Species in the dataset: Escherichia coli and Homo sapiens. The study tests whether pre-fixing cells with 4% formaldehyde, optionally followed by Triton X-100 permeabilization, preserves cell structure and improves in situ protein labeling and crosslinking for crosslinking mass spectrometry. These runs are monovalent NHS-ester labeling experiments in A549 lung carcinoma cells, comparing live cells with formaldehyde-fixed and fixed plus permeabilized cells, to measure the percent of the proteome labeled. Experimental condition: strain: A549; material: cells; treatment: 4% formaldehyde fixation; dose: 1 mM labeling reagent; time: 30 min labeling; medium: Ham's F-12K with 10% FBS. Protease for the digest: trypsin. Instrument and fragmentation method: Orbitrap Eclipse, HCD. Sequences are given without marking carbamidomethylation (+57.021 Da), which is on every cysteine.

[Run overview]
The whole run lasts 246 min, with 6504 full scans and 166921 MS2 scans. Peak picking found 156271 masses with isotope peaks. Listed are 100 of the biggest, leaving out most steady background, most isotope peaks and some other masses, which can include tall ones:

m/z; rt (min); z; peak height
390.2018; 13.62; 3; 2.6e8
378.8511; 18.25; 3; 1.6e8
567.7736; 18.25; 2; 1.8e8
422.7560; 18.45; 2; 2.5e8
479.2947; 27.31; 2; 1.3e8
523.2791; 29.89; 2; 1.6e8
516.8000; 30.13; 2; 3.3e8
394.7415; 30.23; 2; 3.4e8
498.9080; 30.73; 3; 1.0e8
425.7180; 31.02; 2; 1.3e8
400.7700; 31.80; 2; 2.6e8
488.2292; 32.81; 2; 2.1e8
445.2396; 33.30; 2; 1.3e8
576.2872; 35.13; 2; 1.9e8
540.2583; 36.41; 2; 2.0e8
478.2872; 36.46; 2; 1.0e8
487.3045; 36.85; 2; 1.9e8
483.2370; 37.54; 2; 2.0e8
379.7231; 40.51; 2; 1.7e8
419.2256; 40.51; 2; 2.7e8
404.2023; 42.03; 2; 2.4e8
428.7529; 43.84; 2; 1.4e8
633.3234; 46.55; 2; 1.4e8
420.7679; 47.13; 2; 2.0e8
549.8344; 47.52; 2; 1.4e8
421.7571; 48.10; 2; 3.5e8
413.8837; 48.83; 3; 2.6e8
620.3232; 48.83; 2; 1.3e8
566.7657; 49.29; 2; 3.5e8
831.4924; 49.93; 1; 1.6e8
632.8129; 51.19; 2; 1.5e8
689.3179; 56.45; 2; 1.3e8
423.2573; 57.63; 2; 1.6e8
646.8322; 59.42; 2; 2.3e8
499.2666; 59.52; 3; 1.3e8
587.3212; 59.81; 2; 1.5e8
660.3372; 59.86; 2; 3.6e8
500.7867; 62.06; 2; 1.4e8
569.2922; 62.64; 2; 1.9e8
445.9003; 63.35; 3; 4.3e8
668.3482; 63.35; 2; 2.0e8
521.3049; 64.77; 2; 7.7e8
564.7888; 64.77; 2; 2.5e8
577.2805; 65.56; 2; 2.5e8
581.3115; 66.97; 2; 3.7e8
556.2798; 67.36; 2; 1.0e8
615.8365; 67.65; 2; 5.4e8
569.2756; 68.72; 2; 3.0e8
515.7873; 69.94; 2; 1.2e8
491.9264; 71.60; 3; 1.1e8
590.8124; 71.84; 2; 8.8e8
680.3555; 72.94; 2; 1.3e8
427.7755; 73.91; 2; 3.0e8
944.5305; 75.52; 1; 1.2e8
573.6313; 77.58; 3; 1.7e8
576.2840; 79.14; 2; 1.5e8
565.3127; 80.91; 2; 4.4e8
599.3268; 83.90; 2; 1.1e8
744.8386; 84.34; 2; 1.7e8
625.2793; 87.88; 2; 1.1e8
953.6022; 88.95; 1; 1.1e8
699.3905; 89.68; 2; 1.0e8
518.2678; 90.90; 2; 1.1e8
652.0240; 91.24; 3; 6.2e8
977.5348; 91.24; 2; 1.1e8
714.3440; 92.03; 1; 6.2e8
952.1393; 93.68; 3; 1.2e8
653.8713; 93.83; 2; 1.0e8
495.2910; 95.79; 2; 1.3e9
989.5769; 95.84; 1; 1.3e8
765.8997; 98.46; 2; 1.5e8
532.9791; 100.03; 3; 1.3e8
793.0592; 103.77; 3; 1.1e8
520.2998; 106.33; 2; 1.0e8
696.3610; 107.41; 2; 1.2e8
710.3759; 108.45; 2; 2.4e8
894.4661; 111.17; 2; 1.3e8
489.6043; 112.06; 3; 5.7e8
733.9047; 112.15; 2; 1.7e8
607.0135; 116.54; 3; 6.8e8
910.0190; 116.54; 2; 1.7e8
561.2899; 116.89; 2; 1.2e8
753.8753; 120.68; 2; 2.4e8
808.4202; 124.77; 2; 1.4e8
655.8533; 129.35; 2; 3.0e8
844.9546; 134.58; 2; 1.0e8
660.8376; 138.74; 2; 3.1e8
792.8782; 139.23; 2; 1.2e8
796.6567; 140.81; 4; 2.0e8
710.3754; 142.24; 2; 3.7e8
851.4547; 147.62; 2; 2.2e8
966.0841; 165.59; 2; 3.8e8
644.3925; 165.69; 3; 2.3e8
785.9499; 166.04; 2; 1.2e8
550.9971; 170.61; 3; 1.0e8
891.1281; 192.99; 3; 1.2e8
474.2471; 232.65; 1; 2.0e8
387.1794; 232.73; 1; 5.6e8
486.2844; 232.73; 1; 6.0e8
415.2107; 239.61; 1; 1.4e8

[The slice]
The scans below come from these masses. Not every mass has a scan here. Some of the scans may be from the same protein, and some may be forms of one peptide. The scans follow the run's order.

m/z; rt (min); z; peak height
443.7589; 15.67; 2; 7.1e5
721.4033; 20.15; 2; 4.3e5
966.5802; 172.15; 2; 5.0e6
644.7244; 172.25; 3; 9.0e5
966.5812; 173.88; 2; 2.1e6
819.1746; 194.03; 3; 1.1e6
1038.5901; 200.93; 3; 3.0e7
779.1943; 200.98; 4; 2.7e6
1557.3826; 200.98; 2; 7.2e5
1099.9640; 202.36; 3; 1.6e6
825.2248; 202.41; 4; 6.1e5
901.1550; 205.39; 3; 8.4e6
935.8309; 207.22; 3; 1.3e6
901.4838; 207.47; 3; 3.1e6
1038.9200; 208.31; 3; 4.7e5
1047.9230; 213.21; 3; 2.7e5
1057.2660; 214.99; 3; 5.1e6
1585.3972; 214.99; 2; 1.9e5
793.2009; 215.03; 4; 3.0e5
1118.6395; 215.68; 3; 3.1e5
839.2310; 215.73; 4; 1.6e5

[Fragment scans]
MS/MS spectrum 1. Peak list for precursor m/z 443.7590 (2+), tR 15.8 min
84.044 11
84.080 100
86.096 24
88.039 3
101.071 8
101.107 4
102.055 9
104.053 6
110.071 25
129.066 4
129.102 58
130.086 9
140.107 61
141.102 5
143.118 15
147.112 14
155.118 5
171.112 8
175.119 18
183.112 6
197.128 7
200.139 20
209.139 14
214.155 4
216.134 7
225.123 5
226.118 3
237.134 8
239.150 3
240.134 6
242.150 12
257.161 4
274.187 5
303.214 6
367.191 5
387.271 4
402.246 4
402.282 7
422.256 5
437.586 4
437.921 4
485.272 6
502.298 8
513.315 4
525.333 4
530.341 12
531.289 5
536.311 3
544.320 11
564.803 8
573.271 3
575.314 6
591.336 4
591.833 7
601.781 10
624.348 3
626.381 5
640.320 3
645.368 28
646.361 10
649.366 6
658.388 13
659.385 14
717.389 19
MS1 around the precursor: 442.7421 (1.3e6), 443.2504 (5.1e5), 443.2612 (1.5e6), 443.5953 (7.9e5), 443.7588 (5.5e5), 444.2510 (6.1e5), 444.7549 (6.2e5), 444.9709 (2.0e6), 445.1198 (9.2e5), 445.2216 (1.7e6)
Fragment annotation:
147.112,y1
303.214,y2
402.282,y3
530.341,y4
645.368,y5
242.150,b2
129.102,y1-H2O
130.086,y1-NH3
513.315,y4-NH3
257.161,y4-NH3++
225.123,b2-NH3
101.071,a1
214.155,a2
84.044,imm. Q-NH3
84.080,imm. K-NH3
86.096,imm. L/I
88.039,imm. D
101.107,imm. K
Hits:
#1 QLDQVRK, probability 85%

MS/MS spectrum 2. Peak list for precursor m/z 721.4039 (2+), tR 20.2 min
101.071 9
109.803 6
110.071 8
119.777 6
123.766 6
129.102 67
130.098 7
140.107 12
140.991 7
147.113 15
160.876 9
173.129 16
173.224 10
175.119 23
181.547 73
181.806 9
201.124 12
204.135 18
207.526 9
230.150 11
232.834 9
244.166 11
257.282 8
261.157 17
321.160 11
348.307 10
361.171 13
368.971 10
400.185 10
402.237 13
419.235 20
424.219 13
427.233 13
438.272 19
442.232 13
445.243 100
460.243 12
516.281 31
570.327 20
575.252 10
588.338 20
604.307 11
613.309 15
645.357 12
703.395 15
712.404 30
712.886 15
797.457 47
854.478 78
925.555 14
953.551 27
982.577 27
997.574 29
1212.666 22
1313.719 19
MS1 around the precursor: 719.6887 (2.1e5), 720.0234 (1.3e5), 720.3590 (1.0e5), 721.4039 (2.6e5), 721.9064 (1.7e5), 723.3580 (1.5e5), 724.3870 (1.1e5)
Fragment annotation:
147.113,y1
204.135,y2
261.157,y3
445.243,y5
516.281,y6
797.457,y8
854.478,y9
953.551,y10
1212.666,y13
1313.719,y14
230.150,b2
588.338,b6
645.357,b7
997.574,b10
129.102,y1-H2O
427.233,y5-H2O
570.327,b6-H2O
712.404,parent-H2O++
173.129,int(TV-CO)
201.124,int(TV)
361.171,int(TSAT)
438.272,int(VGPK[Propionyl])
Hits:
#1 KTSATVGPK[Propionyl]APSGGK, probability 90%
From: Histone H2AX (H2AX, P16104)

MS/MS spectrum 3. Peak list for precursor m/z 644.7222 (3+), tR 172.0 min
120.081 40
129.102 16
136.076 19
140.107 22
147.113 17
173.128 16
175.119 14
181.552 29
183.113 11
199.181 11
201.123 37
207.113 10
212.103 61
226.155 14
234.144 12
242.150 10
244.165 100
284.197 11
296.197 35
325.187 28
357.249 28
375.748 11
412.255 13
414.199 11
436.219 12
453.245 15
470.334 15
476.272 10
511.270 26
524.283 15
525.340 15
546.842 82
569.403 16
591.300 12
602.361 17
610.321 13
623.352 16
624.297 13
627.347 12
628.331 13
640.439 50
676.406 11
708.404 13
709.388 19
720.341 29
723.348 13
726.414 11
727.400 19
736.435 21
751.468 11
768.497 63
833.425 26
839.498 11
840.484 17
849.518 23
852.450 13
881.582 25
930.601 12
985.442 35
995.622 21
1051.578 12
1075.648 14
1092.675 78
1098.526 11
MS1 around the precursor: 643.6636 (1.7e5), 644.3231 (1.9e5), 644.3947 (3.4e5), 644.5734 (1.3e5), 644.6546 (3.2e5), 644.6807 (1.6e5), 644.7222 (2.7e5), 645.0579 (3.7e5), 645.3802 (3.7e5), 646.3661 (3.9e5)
Fragment annotation:
147.113,y1
244.165,y2
357.249,y3
470.334,y4
569.403,y5
640.439,y6
768.497,y7
881.582,y8
995.622,y9
1092.675,y10
546.842,y10++
201.123,b2
628.331,b7
727.400,b8
840.484,b9
1051.578,b11
129.102,y1-H2O
226.155,y2-H2O
751.468,y7-NH3
1075.648,y10-NH3
183.113,b2-H2O
296.197,b3-H2O
610.321,b7-H2O
709.388,b8-H2O
173.128,a2
212.103,int(PN)
242.150,int(IQ)
284.197,int(AVL)
325.187,int(LPN)
412.255,int(IQAV)
453.245,int(PNIQ)
524.283,int(PNIQA)
623.352,int(PNIQAV)
Hits:
#1 VTIAQ[Deamidated]GGVLPNIQAVLLPK, probability 85%
From: Histone H2AX (H2AX, P16104) (or a close relative)

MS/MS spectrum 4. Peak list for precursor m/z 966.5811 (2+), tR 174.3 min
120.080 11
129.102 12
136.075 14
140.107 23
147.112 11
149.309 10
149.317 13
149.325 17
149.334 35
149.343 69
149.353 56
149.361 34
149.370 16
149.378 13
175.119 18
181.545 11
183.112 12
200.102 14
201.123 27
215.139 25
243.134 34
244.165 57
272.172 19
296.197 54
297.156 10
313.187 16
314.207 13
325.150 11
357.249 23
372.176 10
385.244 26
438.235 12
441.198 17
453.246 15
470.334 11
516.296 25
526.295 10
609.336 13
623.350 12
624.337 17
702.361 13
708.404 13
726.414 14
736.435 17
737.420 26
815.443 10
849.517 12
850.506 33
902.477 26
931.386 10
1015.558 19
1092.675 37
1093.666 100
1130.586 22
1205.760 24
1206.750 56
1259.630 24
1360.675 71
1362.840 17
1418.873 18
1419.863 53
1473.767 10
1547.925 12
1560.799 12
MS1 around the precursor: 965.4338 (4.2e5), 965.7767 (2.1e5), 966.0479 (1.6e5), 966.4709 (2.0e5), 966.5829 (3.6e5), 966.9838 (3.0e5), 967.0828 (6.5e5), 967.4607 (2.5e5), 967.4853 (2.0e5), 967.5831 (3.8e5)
Same neutral mass as scan 3, in a different charge state, but 2 min later. A modification may sit on another residue here, which would move the fragments between the two sites. Recurring here: scan 3's b2, y1, y2, y3 and y4.
Fragment annotation:
147.112,y1
244.165,y2
357.249,y3
470.334,y4
1093.666,y10
1206.750,y11
1362.840,y13
1419.863,y14
1547.925,y15
201.123,b2
314.207,b3
385.244,b4
726.414,b8
129.102,y1-H2O
183.112,b2-H2O
296.197,b3-H2O
609.336,b7-H2O
708.404,b8-H2O
313.187,int(IAQ)
624.337,int(PN[Deamidated]IQAV)
Hits:
#1 VTIAQGGVLPN[Deamidated]IQAVLLPK, probability 85%
#2 VTIAQGGVLPNIQ[Deamidated]AVLLPK, probability 5%
The peaks do not settle the modification site.
From: Histone H2AX (H2AX, P16104) (or a close relative)

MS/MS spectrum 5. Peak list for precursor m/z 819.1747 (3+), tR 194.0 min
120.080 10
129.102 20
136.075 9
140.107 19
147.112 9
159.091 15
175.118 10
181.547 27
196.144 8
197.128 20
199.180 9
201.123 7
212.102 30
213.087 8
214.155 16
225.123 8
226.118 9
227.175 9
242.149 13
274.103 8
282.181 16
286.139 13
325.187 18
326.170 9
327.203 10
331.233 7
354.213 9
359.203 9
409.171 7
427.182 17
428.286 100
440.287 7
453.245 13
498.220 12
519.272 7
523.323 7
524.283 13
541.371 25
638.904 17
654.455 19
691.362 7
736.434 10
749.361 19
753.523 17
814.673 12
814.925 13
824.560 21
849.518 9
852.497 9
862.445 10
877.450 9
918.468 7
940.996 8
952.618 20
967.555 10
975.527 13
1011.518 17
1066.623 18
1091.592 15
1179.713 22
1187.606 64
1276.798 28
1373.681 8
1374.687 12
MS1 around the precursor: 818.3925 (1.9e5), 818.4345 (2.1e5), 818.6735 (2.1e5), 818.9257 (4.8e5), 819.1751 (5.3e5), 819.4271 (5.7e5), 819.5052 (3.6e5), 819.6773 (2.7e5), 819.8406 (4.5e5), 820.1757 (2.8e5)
Fragment annotation:
147.112,y1
331.233,y2
428.286,y3
541.371,y4
654.455,y5
753.523,y6
824.560,y7
952.618,y8
1276.798,y11
638.904,y11++
227.175,b2
440.287,b5
967.555,b11
1066.623,b12
1179.713,b13
129.102,y1-H2O
523.323,b6-H2O
199.180,a2
325.187,int(LPN)
327.203,int(LGGV)
453.245,int(PNIQ)
524.283,int(PNIQA)
Hits:
#1 LLGGVTIAQGGVLPNIQAVLLPK[Propionyl]K, probability 90%
From: Histone H2AX (H2AX, P16104) (or a close relative)

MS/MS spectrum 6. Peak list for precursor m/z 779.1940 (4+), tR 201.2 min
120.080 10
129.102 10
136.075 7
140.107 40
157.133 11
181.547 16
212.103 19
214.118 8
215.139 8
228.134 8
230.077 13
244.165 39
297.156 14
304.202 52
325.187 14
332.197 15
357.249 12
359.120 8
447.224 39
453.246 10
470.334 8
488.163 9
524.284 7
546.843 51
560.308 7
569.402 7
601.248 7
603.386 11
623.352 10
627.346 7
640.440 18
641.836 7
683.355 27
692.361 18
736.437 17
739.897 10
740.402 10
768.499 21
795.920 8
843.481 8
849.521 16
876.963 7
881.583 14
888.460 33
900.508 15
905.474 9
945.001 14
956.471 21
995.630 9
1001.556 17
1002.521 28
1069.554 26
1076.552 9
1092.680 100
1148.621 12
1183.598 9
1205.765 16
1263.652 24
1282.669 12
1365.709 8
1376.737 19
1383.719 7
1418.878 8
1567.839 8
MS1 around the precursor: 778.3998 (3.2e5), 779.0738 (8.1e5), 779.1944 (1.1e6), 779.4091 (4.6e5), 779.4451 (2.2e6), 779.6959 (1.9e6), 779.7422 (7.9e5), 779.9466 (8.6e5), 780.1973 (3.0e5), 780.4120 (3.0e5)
Compared with scan 4, this peptide measures about 1181.60 Da heavier. Recurring here: that scan's y2, y3 and y4.
Fragment annotation:
244.165,y2
357.249,y3
470.334,y4
569.402,y5
640.440,y6
768.499,y7
881.583,y8
995.630,y9
1092.680,y10
546.843,y10++
1205.765,y11
603.386,y11++
1418.878,y14
230.077,b2
359.120,b3
488.163,b4
601.248,b5
956.471,b8
1069.554,b9
1183.598,b11
1282.669,b12
641.836,b12++
1383.719,b13
692.361,b13++
1567.839,b15
876.963,b17++
905.474,b18++
129.102,y1-H2O
1365.709,b13-H2O
683.355,b13-H2O++
739.897,b14-H2O++
212.103,int(PN)
214.118,int(GGV)
215.139,int(TI)
228.134,int(LN)
325.187,int(LPN)
453.246,int(PNIQ)
524.284,int(PNIQA)
623.352,int(PNIQAV)
740.402,b14-H2O++ M+1
Hits:
#1 NDEELNKLLGGVTIAQGGVLPNIQAVLLPK, probability 99%
From: Histone H2AX (H2AX, P16104) (or a close relative)

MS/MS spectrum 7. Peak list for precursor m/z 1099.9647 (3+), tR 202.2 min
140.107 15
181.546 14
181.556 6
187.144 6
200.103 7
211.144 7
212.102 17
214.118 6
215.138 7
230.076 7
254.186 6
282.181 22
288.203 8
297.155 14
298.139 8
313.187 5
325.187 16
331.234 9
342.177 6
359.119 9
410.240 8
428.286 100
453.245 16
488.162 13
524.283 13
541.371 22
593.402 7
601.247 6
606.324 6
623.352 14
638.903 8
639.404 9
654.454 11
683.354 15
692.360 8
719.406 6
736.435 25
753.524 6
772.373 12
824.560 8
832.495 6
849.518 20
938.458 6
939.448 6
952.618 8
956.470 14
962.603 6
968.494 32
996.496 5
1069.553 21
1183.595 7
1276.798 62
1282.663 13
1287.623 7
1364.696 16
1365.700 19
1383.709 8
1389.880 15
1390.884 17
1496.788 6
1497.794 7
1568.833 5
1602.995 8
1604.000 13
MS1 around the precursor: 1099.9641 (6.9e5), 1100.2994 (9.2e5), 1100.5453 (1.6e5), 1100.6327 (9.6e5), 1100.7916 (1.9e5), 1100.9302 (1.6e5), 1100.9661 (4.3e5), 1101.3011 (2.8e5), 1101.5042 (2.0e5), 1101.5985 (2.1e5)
Relative to scan 5, this peptide measures about 842.37 Da heavier. The peaks in common include that scan's y3, y4, y5, y6, y7, y8, y11 and y11++. Shifted by that mass: that scan's b2 to 1069.553 (b9 here), b5 to 1282.663 (b12 here).
Fragment annotation:
331.234,y2
428.286,y3
541.371,y4
654.454,y5
753.524,y6
824.560,y7
952.618,y8
1276.798,y11
638.903,y11++
1389.880,y12
1602.995,y15
230.076,b2
359.119,b3
488.162,b4
601.247,b5
956.470,b8
1069.553,b9
1183.595,b11
1282.663,b12
1383.709,b13
692.360,b13++
1496.788,b14
938.458,b8-H2O
939.448,b8-NH3
1365.700,b13-H2O
683.354,b13-H2O++
187.144,int(TI-CO)
200.103,int(AQ)
211.144,int(LP)
212.102,int(PN)
214.118,int(GGV)
215.138,int(TI)
254.186,int(PK[Propionyl]-CO)
282.181,int(PK[Propionyl])
313.187,int(IAQ)
325.187,int(LPN)
342.177,int(QGGV)
453.245,int(PNIQ)
524.283,int(PNIQA)
623.352,int(PNIQAV)
639.404,y11++ M+1
1390.884,y12 M+1
1497.794,b14 M+1
1604.000,y15 M+1
Hits:
#1 NDEELNKLLGGVTIAQGGVLPNIQAVLLPK[Propionyl]K, probability 90%
From: Histone H2AX (H2AX, P16104) (or a close relative)

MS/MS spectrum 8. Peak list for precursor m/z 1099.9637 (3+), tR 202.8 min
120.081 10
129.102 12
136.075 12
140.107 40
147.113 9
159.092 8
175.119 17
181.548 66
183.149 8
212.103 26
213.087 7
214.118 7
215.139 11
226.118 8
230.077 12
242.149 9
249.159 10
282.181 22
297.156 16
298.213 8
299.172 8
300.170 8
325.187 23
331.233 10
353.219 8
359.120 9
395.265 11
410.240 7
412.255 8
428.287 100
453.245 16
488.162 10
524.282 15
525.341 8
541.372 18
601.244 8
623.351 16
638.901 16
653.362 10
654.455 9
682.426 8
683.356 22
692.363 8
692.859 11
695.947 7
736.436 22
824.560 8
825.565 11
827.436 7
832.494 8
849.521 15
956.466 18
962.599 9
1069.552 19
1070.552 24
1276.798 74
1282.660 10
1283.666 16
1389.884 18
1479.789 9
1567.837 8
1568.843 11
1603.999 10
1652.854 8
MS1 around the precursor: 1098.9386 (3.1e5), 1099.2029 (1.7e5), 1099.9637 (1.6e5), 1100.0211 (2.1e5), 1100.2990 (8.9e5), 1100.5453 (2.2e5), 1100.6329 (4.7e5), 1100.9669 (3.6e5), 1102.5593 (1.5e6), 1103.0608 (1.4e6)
The same precursor as scan 7. Recurring here: scan 7's y2, y3, y4, y5, y7, y11, y11++ and y12.
Fragment annotation:
147.113,y1
331.233,y2
428.287,y3
541.372,y4
654.455,y5
824.560,y7
1276.798,y11
638.901,y11++
1389.884,y12
230.077,b2
359.120,b3
488.162,b4
601.244,b5
956.466,b8
1069.552,b9
1282.660,b12
692.363,b13++
1567.837,b15
129.102,y1-H2O
683.356,b13-H2O++
214.118,int(GGV)
299.172,int(QAV)
325.187,int(LPN)
395.265,int(LPK[Propionyl])
412.255,int(IQAV)
453.245,int(PNIQ)
524.282,int(PNIQA)
623.351,int(PNIQAV)
692.859,b13++ M+1
1070.552,b9 M+1
1568.843,b15 M+1
Hits:
#1 NDEELNKLLGGVTIAQGGVLPNIQAVLLPK[Propionyl]K, probability 90%
From: Histone H2AX (H2AX, P16104) (or a close relative)

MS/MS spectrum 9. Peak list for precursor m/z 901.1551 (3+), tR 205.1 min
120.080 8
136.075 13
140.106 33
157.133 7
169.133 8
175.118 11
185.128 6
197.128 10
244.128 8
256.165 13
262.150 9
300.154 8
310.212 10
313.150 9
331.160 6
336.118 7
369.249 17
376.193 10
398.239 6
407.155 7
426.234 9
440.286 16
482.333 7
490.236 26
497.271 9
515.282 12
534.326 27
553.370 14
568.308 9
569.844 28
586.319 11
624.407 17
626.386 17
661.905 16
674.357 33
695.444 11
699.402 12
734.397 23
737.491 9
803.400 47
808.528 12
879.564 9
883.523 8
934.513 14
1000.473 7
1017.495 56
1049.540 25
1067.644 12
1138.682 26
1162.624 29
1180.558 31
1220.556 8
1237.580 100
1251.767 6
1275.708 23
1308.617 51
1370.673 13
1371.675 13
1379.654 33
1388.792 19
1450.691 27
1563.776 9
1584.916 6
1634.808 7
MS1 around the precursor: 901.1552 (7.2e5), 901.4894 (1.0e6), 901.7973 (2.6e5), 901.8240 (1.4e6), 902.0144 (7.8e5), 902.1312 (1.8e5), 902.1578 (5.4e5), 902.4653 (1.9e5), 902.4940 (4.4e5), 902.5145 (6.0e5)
Fragment annotation:
1138.682,b11
569.844,b11++
1251.767,b12
626.386,b12++
661.905,b13++
256.165,int(ALA)
369.249,int(LAAI)
120.080,imm. F
Hits:
#1 HKFTKALAAIGLAAVMSQSAMAENLK, probability 60%
From: L-arabinose-binding periplasmic protein (araF, P02924, Escherichia coli), if the peptide is right

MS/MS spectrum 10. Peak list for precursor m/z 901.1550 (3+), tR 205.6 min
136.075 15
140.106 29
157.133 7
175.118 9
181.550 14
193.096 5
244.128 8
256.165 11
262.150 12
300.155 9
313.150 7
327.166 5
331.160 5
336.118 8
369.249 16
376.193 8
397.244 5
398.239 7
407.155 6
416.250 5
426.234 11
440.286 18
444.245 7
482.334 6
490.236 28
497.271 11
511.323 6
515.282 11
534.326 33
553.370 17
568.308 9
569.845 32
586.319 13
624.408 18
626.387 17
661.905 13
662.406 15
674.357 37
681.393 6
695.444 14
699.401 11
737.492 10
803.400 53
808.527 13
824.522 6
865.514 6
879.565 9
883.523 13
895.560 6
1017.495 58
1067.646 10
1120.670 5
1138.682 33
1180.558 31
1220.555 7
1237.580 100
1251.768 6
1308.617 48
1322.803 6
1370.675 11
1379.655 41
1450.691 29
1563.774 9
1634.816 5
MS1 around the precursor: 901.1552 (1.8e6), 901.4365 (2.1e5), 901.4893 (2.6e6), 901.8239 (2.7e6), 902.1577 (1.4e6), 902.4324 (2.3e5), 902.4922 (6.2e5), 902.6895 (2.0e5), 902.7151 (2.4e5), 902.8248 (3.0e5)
Fragment annotation:
1138.682,b11
569.845,b11++
1251.768,b12
626.387,b12++
1322.803,b13
661.905,b13++
1120.670,b11-H2O
256.165,int(ALA)
369.249,int(LAAI)
662.406,b13++ M+1
Hits:
#1 HKFTKALAAIGLAAVMSQSAMAENLK, probability 60%
From: L-arabinose-binding periplasmic protein (araF, P02924, Escherichia coli), if the peptide is right

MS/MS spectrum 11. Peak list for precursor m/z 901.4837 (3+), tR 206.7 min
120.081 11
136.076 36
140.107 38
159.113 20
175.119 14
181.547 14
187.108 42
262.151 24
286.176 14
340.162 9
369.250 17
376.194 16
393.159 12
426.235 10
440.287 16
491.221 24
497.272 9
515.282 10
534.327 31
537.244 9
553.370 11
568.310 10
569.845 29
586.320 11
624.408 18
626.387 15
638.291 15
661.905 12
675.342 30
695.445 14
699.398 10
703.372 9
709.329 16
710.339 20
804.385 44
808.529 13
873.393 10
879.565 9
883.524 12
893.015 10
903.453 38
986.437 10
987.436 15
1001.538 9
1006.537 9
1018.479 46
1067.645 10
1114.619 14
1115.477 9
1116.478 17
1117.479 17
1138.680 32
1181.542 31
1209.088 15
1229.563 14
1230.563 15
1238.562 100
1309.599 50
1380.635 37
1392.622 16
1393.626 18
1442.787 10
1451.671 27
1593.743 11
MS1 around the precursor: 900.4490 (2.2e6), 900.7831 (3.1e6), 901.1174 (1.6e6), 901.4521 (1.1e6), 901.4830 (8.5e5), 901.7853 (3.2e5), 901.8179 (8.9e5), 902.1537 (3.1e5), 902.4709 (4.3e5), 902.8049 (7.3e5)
Fragment annotation: no ion series assigned
Hits: no reliable match

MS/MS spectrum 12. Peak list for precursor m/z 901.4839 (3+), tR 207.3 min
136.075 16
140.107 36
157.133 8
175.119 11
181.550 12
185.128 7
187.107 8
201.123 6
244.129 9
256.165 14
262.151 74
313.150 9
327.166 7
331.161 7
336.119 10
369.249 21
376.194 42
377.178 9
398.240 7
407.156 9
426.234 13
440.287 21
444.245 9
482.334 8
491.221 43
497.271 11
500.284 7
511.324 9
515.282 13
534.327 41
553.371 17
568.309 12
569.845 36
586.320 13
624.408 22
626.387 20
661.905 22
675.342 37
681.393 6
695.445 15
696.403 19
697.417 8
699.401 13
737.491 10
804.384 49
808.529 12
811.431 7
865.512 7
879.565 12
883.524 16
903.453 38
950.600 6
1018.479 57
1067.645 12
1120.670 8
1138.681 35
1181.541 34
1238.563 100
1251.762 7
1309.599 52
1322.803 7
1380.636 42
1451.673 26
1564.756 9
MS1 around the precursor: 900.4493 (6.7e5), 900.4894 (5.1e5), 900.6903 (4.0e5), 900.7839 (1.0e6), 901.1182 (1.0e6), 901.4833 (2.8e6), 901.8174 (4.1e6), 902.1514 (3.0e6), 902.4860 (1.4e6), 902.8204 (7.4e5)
Fragment annotation: no ion series assigned
Hits: no peptide assigned

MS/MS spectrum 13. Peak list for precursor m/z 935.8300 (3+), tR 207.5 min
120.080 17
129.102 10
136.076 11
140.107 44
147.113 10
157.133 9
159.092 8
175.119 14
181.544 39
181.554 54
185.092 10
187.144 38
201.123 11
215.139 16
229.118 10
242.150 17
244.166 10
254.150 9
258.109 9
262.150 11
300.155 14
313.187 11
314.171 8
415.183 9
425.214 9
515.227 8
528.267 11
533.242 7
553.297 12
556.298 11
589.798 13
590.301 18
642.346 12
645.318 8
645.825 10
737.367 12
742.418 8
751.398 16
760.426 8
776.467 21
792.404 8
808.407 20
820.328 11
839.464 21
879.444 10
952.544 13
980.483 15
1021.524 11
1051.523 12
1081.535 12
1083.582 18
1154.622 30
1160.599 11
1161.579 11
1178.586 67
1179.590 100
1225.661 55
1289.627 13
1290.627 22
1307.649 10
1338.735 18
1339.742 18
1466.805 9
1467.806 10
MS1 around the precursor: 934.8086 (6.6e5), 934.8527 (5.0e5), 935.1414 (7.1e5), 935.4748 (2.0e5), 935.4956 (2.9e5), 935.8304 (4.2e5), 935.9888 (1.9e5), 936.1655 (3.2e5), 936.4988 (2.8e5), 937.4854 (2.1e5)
Fragment annotation: no ion series assigned
Hits: no reliable match
Some peaks fit a peptide that may have been co-isolated: AMTTGAIAAMLSTILYSR (2+), giving y1 175.119, y2 262.150, y3 425.214, b6 533.242, y7 839.464, y8 952.544, y9 1083.582, y10 1154.622, y11 1225.661, y14 1466.805

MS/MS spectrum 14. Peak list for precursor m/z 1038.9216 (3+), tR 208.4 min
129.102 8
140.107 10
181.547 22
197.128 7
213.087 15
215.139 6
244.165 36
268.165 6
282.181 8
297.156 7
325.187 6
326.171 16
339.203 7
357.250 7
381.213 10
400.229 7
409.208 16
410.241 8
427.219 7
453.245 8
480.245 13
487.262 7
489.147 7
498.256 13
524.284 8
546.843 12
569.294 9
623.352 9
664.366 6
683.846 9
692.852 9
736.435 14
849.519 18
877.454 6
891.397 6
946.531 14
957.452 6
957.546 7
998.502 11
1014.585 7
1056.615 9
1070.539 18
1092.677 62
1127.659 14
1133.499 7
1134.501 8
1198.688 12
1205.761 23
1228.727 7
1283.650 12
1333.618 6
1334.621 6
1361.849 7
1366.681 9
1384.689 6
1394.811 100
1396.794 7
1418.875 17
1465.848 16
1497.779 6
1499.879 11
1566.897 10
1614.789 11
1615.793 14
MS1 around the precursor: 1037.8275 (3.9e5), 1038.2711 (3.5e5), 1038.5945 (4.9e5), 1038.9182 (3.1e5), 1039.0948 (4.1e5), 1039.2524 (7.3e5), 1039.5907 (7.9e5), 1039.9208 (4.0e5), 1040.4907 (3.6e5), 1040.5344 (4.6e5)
Relative to scan 6, the neutral mass is about 1.00 Da heavier. Shared peaks include scan 6's y2, y3, y10, y10++, y11 and y14. Moved by the same mass: scan 6's b4 to 489.147, b8 to 957.452, b9 to 1070.539, b12 to 1283.650, b13 to 1384.689.
Fragment annotation:
244.165,y2
357.250,y3
1092.677,y10
546.843,y10++
1205.761,y11
1361.849,y13
1418.875,y14
489.147,b4
957.452,b8
1070.539,b9
1283.650,b12
1384.689,b13
692.852,b13++
1497.779,b14
877.454,b17++
129.102,y1-H2O
1366.681,b13-H2O
683.846,b13-H2O++
325.187,int(LPN)
453.245,int(PNIQ)
524.284,int(PNIQA)
623.352,int(PNIQAV)
Hits:
#1 N[Deamidated]DEELNKLLGGVTIAQGGVLPNIQAVLLPK, probability 85%
From: Histone H2AX (H2AX, P16104) (or a close relative)

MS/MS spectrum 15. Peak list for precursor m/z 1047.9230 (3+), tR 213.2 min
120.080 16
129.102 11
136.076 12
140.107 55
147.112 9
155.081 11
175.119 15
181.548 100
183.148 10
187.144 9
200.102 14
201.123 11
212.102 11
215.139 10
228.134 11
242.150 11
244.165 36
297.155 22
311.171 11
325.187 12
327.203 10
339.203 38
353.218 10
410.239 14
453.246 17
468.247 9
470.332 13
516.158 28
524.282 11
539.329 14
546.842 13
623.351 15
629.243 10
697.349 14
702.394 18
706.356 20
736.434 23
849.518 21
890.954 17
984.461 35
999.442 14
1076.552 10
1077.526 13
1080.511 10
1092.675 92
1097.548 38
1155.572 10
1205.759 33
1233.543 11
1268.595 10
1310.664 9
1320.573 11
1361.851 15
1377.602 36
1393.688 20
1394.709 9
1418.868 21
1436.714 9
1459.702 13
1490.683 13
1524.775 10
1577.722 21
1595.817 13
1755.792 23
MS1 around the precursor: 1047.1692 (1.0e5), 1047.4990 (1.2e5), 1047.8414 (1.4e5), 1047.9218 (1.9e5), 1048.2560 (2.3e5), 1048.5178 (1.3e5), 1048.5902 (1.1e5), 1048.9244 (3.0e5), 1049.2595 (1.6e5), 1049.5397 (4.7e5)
Fragment annotation:
147.112,y1
244.165,y2
470.332,y4
1092.675,y10
546.842,y10++
1205.759,y11
1361.851,y13
1418.868,y14
516.158,b4
629.243,b5
984.461,b8
1097.548,b9
1310.664,b12
706.356,b13++
1524.775,b14
1595.817,b15
890.954,b17++
129.102,y1-H2O
1080.511,b9-NH3
1393.688,b13-H2O
697.349,b13-H2O++
228.134,int(LGG)
325.187,int(LPN)
327.203,int(LGGV)
453.246,int(PNIQ)
524.282,int(PNIQA)
623.351,int(PNIQAV)
Hits:
#1 [Formyl]-NDEELNKLLGGVTIAQGGVLPNIQAVLLPK, probability 35%
From: Histone H2AX (H2AX, P16104) (or a close relative), if the peptide is right

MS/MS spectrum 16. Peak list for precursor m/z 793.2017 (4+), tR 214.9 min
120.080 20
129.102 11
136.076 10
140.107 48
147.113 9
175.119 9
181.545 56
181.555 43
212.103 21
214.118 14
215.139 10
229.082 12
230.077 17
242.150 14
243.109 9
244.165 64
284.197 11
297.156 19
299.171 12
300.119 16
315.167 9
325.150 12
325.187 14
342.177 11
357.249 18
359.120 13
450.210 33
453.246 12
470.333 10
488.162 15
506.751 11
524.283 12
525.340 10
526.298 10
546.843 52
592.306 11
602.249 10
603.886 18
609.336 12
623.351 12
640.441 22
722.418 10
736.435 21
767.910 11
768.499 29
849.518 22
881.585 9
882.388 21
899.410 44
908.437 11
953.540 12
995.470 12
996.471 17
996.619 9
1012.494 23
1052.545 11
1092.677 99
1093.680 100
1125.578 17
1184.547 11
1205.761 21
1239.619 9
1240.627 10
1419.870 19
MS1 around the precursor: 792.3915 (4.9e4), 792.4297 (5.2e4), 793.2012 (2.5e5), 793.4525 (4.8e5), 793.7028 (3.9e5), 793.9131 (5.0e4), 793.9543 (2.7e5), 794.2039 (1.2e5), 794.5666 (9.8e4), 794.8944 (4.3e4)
Compared with scan 6, this peptide measures about 56.03 Da heavier. The peaks in common include scan 6's y3, y4, y6, y7, y8, y10, y10++ and y11. Moved by the same mass: that scan's b8 to 1012.494, b9 to 1125.578, b11 to 1239.619.
Fragment annotation:
147.113,y1
244.165,y2
357.249,y3
470.333,y4
640.441,y6
768.499,y7
881.585,y8
1092.677,y10
546.843,y10++
1205.761,y11
230.077,b2
359.120,b3
488.162,b4
899.410,b7
450.210,b7++
1012.494,b8
506.751,b8++
1125.578,b9
1239.619,b11
129.102,y1-H2O
882.388,b7-NH3
995.470,b8-NH3
767.910,b14-H2O++
212.103,int(PN)
214.118,int(GGV)
215.139,int(TI)
242.150,int(IQ)
243.109,int(QGG)
284.197,int(LLG)
299.171,int(NK[Propionyl])
315.167,int(GGVT)
325.187,int(LPN)
342.177,int(QGGV)
453.246,int(PNIQ)
524.283,int(PNIQA)
525.340,int(LNK[Propionyl]L)
623.351,int(PNIQAV)
1093.680,y10 M+1
1240.627,b11 M+1
Hits:
#1 NDEELNK[Propionyl]LLGGVTIAQGGVLPNIQAVLLPK, probability 90%
From: Histone H2AX (H2AX, P16104) (or a close relative)

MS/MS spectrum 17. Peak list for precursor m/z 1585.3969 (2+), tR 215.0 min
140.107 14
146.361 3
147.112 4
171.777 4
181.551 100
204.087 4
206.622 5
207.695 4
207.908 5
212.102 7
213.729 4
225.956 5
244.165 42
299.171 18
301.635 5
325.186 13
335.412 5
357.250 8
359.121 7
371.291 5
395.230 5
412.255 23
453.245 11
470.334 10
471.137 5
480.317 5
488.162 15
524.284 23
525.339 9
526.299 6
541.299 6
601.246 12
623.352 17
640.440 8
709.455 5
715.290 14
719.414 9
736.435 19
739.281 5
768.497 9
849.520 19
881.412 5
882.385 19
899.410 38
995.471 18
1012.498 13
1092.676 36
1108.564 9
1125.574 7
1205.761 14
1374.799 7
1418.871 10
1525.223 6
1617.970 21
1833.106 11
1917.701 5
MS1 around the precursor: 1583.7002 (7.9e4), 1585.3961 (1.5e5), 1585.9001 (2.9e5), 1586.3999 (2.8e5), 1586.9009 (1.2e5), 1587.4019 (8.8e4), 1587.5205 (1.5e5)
The same neutral mass as scan 16, at another charge and at about the same time. Recurring here: scan 16's y1, y2, y3, y4, y6, y7, y10 and y11.
Fragment annotation:
147.112,y1
244.165,y2
357.250,y3
470.334,y4
640.440,y6
768.497,y7
1092.676,y10
1205.761,y11
1418.871,y14
1617.970,y16
359.121,b3
488.162,b4
601.246,b5
715.290,b6
899.410,b7
1012.498,b8
1125.574,b9
471.137,b4-NH3
882.385,b7-NH3
995.471,b8-NH3
212.102,int(PN)
299.171,int(NK[Propionyl])
325.186,int(LPN)
412.255,int(LNK[Propionyl])
453.245,int(PNIQ)
524.284,int(PNIQA)
525.339,int(LNK[Propionyl]L)
541.299,int(ELNK[Propionyl])
623.352,int(PNIQAV)
Hits:
#1 NDEELNK[Propionyl]LLGGVTIAQGGVLPNIQAVLLPK, probability 90%
From: Histone H2AX (H2AX, P16104) (or a close relative)

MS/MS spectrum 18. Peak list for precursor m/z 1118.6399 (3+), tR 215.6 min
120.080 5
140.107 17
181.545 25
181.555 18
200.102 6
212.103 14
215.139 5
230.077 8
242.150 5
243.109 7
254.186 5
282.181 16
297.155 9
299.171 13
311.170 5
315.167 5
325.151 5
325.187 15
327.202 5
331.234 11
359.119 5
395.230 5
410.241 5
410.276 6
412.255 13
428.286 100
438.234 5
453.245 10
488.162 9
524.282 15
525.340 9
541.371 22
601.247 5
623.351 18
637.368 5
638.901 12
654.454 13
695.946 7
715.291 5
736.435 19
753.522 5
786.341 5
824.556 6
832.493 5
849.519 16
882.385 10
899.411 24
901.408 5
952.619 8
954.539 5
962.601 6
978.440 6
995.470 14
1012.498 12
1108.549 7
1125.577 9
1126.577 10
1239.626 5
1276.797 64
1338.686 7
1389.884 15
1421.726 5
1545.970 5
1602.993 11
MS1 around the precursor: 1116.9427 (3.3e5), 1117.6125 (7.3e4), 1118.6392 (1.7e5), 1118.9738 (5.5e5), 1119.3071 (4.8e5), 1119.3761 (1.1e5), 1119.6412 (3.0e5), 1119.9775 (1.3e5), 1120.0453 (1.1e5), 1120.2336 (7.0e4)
Against scan 7, the neutral mass is about 56.03 Da heavier. Recurring here: scan 7's y5, y6, y7, y8, y11, y11++, y12 and y15. Moved by the same mass: that scan's b8 to 1012.498, b9 to 1125.577, b11 to 1239.626, b12 to 1338.686.
Fragment annotation:
331.234,y2
428.286,y3
541.371,y4
654.454,y5
753.522,y6
824.556,y7
952.619,y8
1276.797,y11
638.901,y11++
1389.884,y12
1545.970,y14
1602.993,y15
230.077,b2
359.119,b3
488.162,b4
601.247,b5
715.291,b6
899.411,b7
1012.498,b8
1125.577,b9
1239.626,b11
1338.686,b12
410.276,y3-H2O
882.385,b7-NH3
995.470,b8-NH3
1108.549,b9-NH3
1421.726,b13-H2O
200.102,int(AQ)
212.103,int(PN)
215.139,int(TI)
242.150,int(IQ)
243.109,int(QGG)
254.186,int(PK[Propionyl]-CO)
282.181,int(PK[Propionyl])
299.171,int(NK[Propionyl])
315.167,int(GGVT)
325.187,int(LPN)
327.202,int(LGGV)
412.255,int(LNK[Propionyl])
453.245,int(PNIQ)
524.282,int(PNIQA)
525.340,int(LNK[Propionyl]L)
623.351,int(PNIQAV)
1126.577,b9 M+1
Hits:
#1 NDEELNK[Propionyl]LLGGVTIAQGGVLPNIQAVLLPK[Propionyl]K, probability 90%
From: Histone H2AX (H2AX, P16104) (or a close relative)

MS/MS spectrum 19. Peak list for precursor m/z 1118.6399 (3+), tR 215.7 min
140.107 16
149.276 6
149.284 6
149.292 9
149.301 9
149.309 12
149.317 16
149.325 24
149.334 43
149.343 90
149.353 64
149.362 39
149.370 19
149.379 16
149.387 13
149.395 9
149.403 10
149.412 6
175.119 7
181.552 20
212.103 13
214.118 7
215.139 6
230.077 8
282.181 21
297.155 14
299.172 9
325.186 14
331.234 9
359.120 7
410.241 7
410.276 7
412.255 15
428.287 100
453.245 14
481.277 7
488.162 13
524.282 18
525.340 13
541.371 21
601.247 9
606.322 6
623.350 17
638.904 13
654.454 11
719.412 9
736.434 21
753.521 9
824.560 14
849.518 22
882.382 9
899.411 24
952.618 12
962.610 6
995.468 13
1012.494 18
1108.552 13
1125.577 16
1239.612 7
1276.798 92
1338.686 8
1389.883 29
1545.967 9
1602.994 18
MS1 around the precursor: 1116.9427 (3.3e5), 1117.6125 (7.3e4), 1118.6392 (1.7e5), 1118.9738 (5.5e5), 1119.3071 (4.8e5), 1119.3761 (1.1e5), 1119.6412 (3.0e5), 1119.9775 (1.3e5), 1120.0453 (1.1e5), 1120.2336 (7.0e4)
Same precursor as scan 18 and at about the same time. The peaks in common include that scan's y6, y7, y8, y11, y11++, y12, y14 and y15.
Fragment annotation:
331.234,y2
428.287,y3
541.371,y4
654.454,y5
753.521,y6
824.560,y7
952.618,y8
1276.798,y11
638.904,y11++
1389.883,y12
1545.967,y14
1602.994,y15
230.077,b2
359.120,b3
488.162,b4
601.247,b5
899.411,b7
1012.494,b8
1125.577,b9
1239.612,b11
1338.686,b12
410.276,y3-H2O
882.382,b7-NH3
995.468,b8-NH3
1108.552,b9-NH3
212.103,int(PN)
214.118,int(GGV)
215.139,int(TI)
282.181,int(PK[Propionyl])
299.172,int(NK[Propionyl])
325.186,int(LPN)
412.255,int(LNK[Propionyl])
453.245,int(PNIQ)
524.282,int(PNIQA)
525.340,int(LNK[Propionyl]L)
623.350,int(PNIQAV)
Hits:
#1 NDEELNK[Propionyl]LLGGVTIAQGGVLPNIQAVLLPK[Propionyl]K, probability 90%
From: Histone H2AX (H2AX, P16104) (or a close relative)

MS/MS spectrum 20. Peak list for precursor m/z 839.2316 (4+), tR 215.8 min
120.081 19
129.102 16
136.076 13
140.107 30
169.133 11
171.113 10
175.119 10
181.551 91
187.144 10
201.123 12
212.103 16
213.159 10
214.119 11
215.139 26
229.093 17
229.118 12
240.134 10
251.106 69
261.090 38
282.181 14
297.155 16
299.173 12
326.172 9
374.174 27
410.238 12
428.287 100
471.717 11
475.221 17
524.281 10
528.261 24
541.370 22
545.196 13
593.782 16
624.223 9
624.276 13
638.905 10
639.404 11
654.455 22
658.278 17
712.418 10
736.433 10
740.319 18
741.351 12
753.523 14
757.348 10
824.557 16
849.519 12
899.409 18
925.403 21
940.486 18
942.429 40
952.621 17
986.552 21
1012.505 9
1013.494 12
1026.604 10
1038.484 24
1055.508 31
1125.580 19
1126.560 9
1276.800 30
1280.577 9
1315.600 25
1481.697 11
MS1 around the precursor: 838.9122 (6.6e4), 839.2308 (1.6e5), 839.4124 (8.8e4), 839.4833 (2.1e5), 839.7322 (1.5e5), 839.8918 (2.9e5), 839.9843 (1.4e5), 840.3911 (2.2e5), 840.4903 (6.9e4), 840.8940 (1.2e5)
Fragment annotation:
428.287,y3
541.370,y4
654.455,y5
753.523,y6
824.557,y7
952.621,y8
1276.800,y11
638.905,y11++
899.409,b7
1012.505,b8
1125.580,b9
129.102,y1-H2O
214.119,int(GGV)
299.173,int(QAV)
524.281,int(PNIQA)
639.404,y11++ M+1
Hits:
#1 NDEELNK[Propionyl]LLGGVTIAQGGVLPNIQAVLLPK[Propionyl]K, probability 35%
From: Histone H2AX (H2AX, P16104) (or a close relative), if the peptide is right

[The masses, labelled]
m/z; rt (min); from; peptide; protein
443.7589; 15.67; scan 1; QLDQVRK; -
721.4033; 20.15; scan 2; KTSATVGPK[Propionyl]APSGGK; H2AX
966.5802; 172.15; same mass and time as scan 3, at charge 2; VTIAQ[Deamidated]GGVLPNIQAVLLPK; H2AX (or a close relative)
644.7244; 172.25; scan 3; VTIAQ[Deamidated]GGVLPNIQAVLLPK; H2AX (or a close relative)
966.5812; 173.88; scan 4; VTIAQGGVLPN[Deamidated]IQAVLLPK (site uncertain); H2AX (or a close relative)
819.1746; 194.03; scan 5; LLGGVTIAQGGVLPNIQAVLLPK[Propionyl]K; H2AX (or a close relative)
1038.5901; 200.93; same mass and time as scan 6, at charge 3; NDEELNKLLGGVTIAQGGVLPNIQAVLLPK; H2AX (or a close relative)
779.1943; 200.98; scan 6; NDEELNKLLGGVTIAQGGVLPNIQAVLLPK; H2AX (or a close relative)
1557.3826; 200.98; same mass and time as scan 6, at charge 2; NDEELNKLLGGVTIAQGGVLPNIQAVLLPK; H2AX (or a close relative)
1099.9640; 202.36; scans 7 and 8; NDEELNKLLGGVTIAQGGVLPNIQAVLLPK[Propionyl]K; H2AX (or a close relative)
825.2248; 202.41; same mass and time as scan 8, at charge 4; NDEELNKLLGGVTIAQGGVLPNIQAVLLPK[Propionyl]K; H2AX (or a close relative)
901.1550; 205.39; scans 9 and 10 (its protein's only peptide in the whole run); HKFTKALAAIGLAAVMSQSAMAENLK (uncertain); araF, if the peptide is right (rests on one peptide)
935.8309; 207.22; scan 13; unassigned; -
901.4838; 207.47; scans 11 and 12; unassigned; -
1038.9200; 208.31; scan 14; N[Deamidated]DEELNKLLGGVTIAQGGVLPNIQAVLLPK; H2AX (or a close relative)
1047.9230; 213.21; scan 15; [Formyl]-NDEELNKLLGGVTIAQGGVLPNIQAVLLPK (only a guess); H2AX (or a close relative), if the peptide is right
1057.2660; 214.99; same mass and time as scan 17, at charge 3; NDEELNK[Propionyl]LLGGVTIAQGGVLPNIQAVLLPK; H2AX (or a close relative)
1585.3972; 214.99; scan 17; NDEELNK[Propionyl]LLGGVTIAQGGVLPNIQAVLLPK; H2AX (or a close relative)
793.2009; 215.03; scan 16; NDEELNK[Propionyl]LLGGVTIAQGGVLPNIQAVLLPK; H2AX (or a close relative)
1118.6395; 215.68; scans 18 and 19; NDEELNK[Propionyl]LLGGVTIAQGGVLPNIQAVLLPK[Propionyl]K; H2AX (or a close relative)
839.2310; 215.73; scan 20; NDEELNK[Propionyl]LLGGVTIAQGGVLPNIQAVLLPK[Propionyl]K (only a guess); H2AX (or a close relative), if the peptide is right

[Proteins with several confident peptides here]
- Scans 2, 3, 4, 5, 6, 7, 8, 14, 16, 17, 18 and 19: 5 peptides of Histone H2AX (H2AX, P16104). These scans cover residues 90-134 of its 143 residues. 4 of the peptides could also come from a close relative. Scans 15 and 20 may belong here too.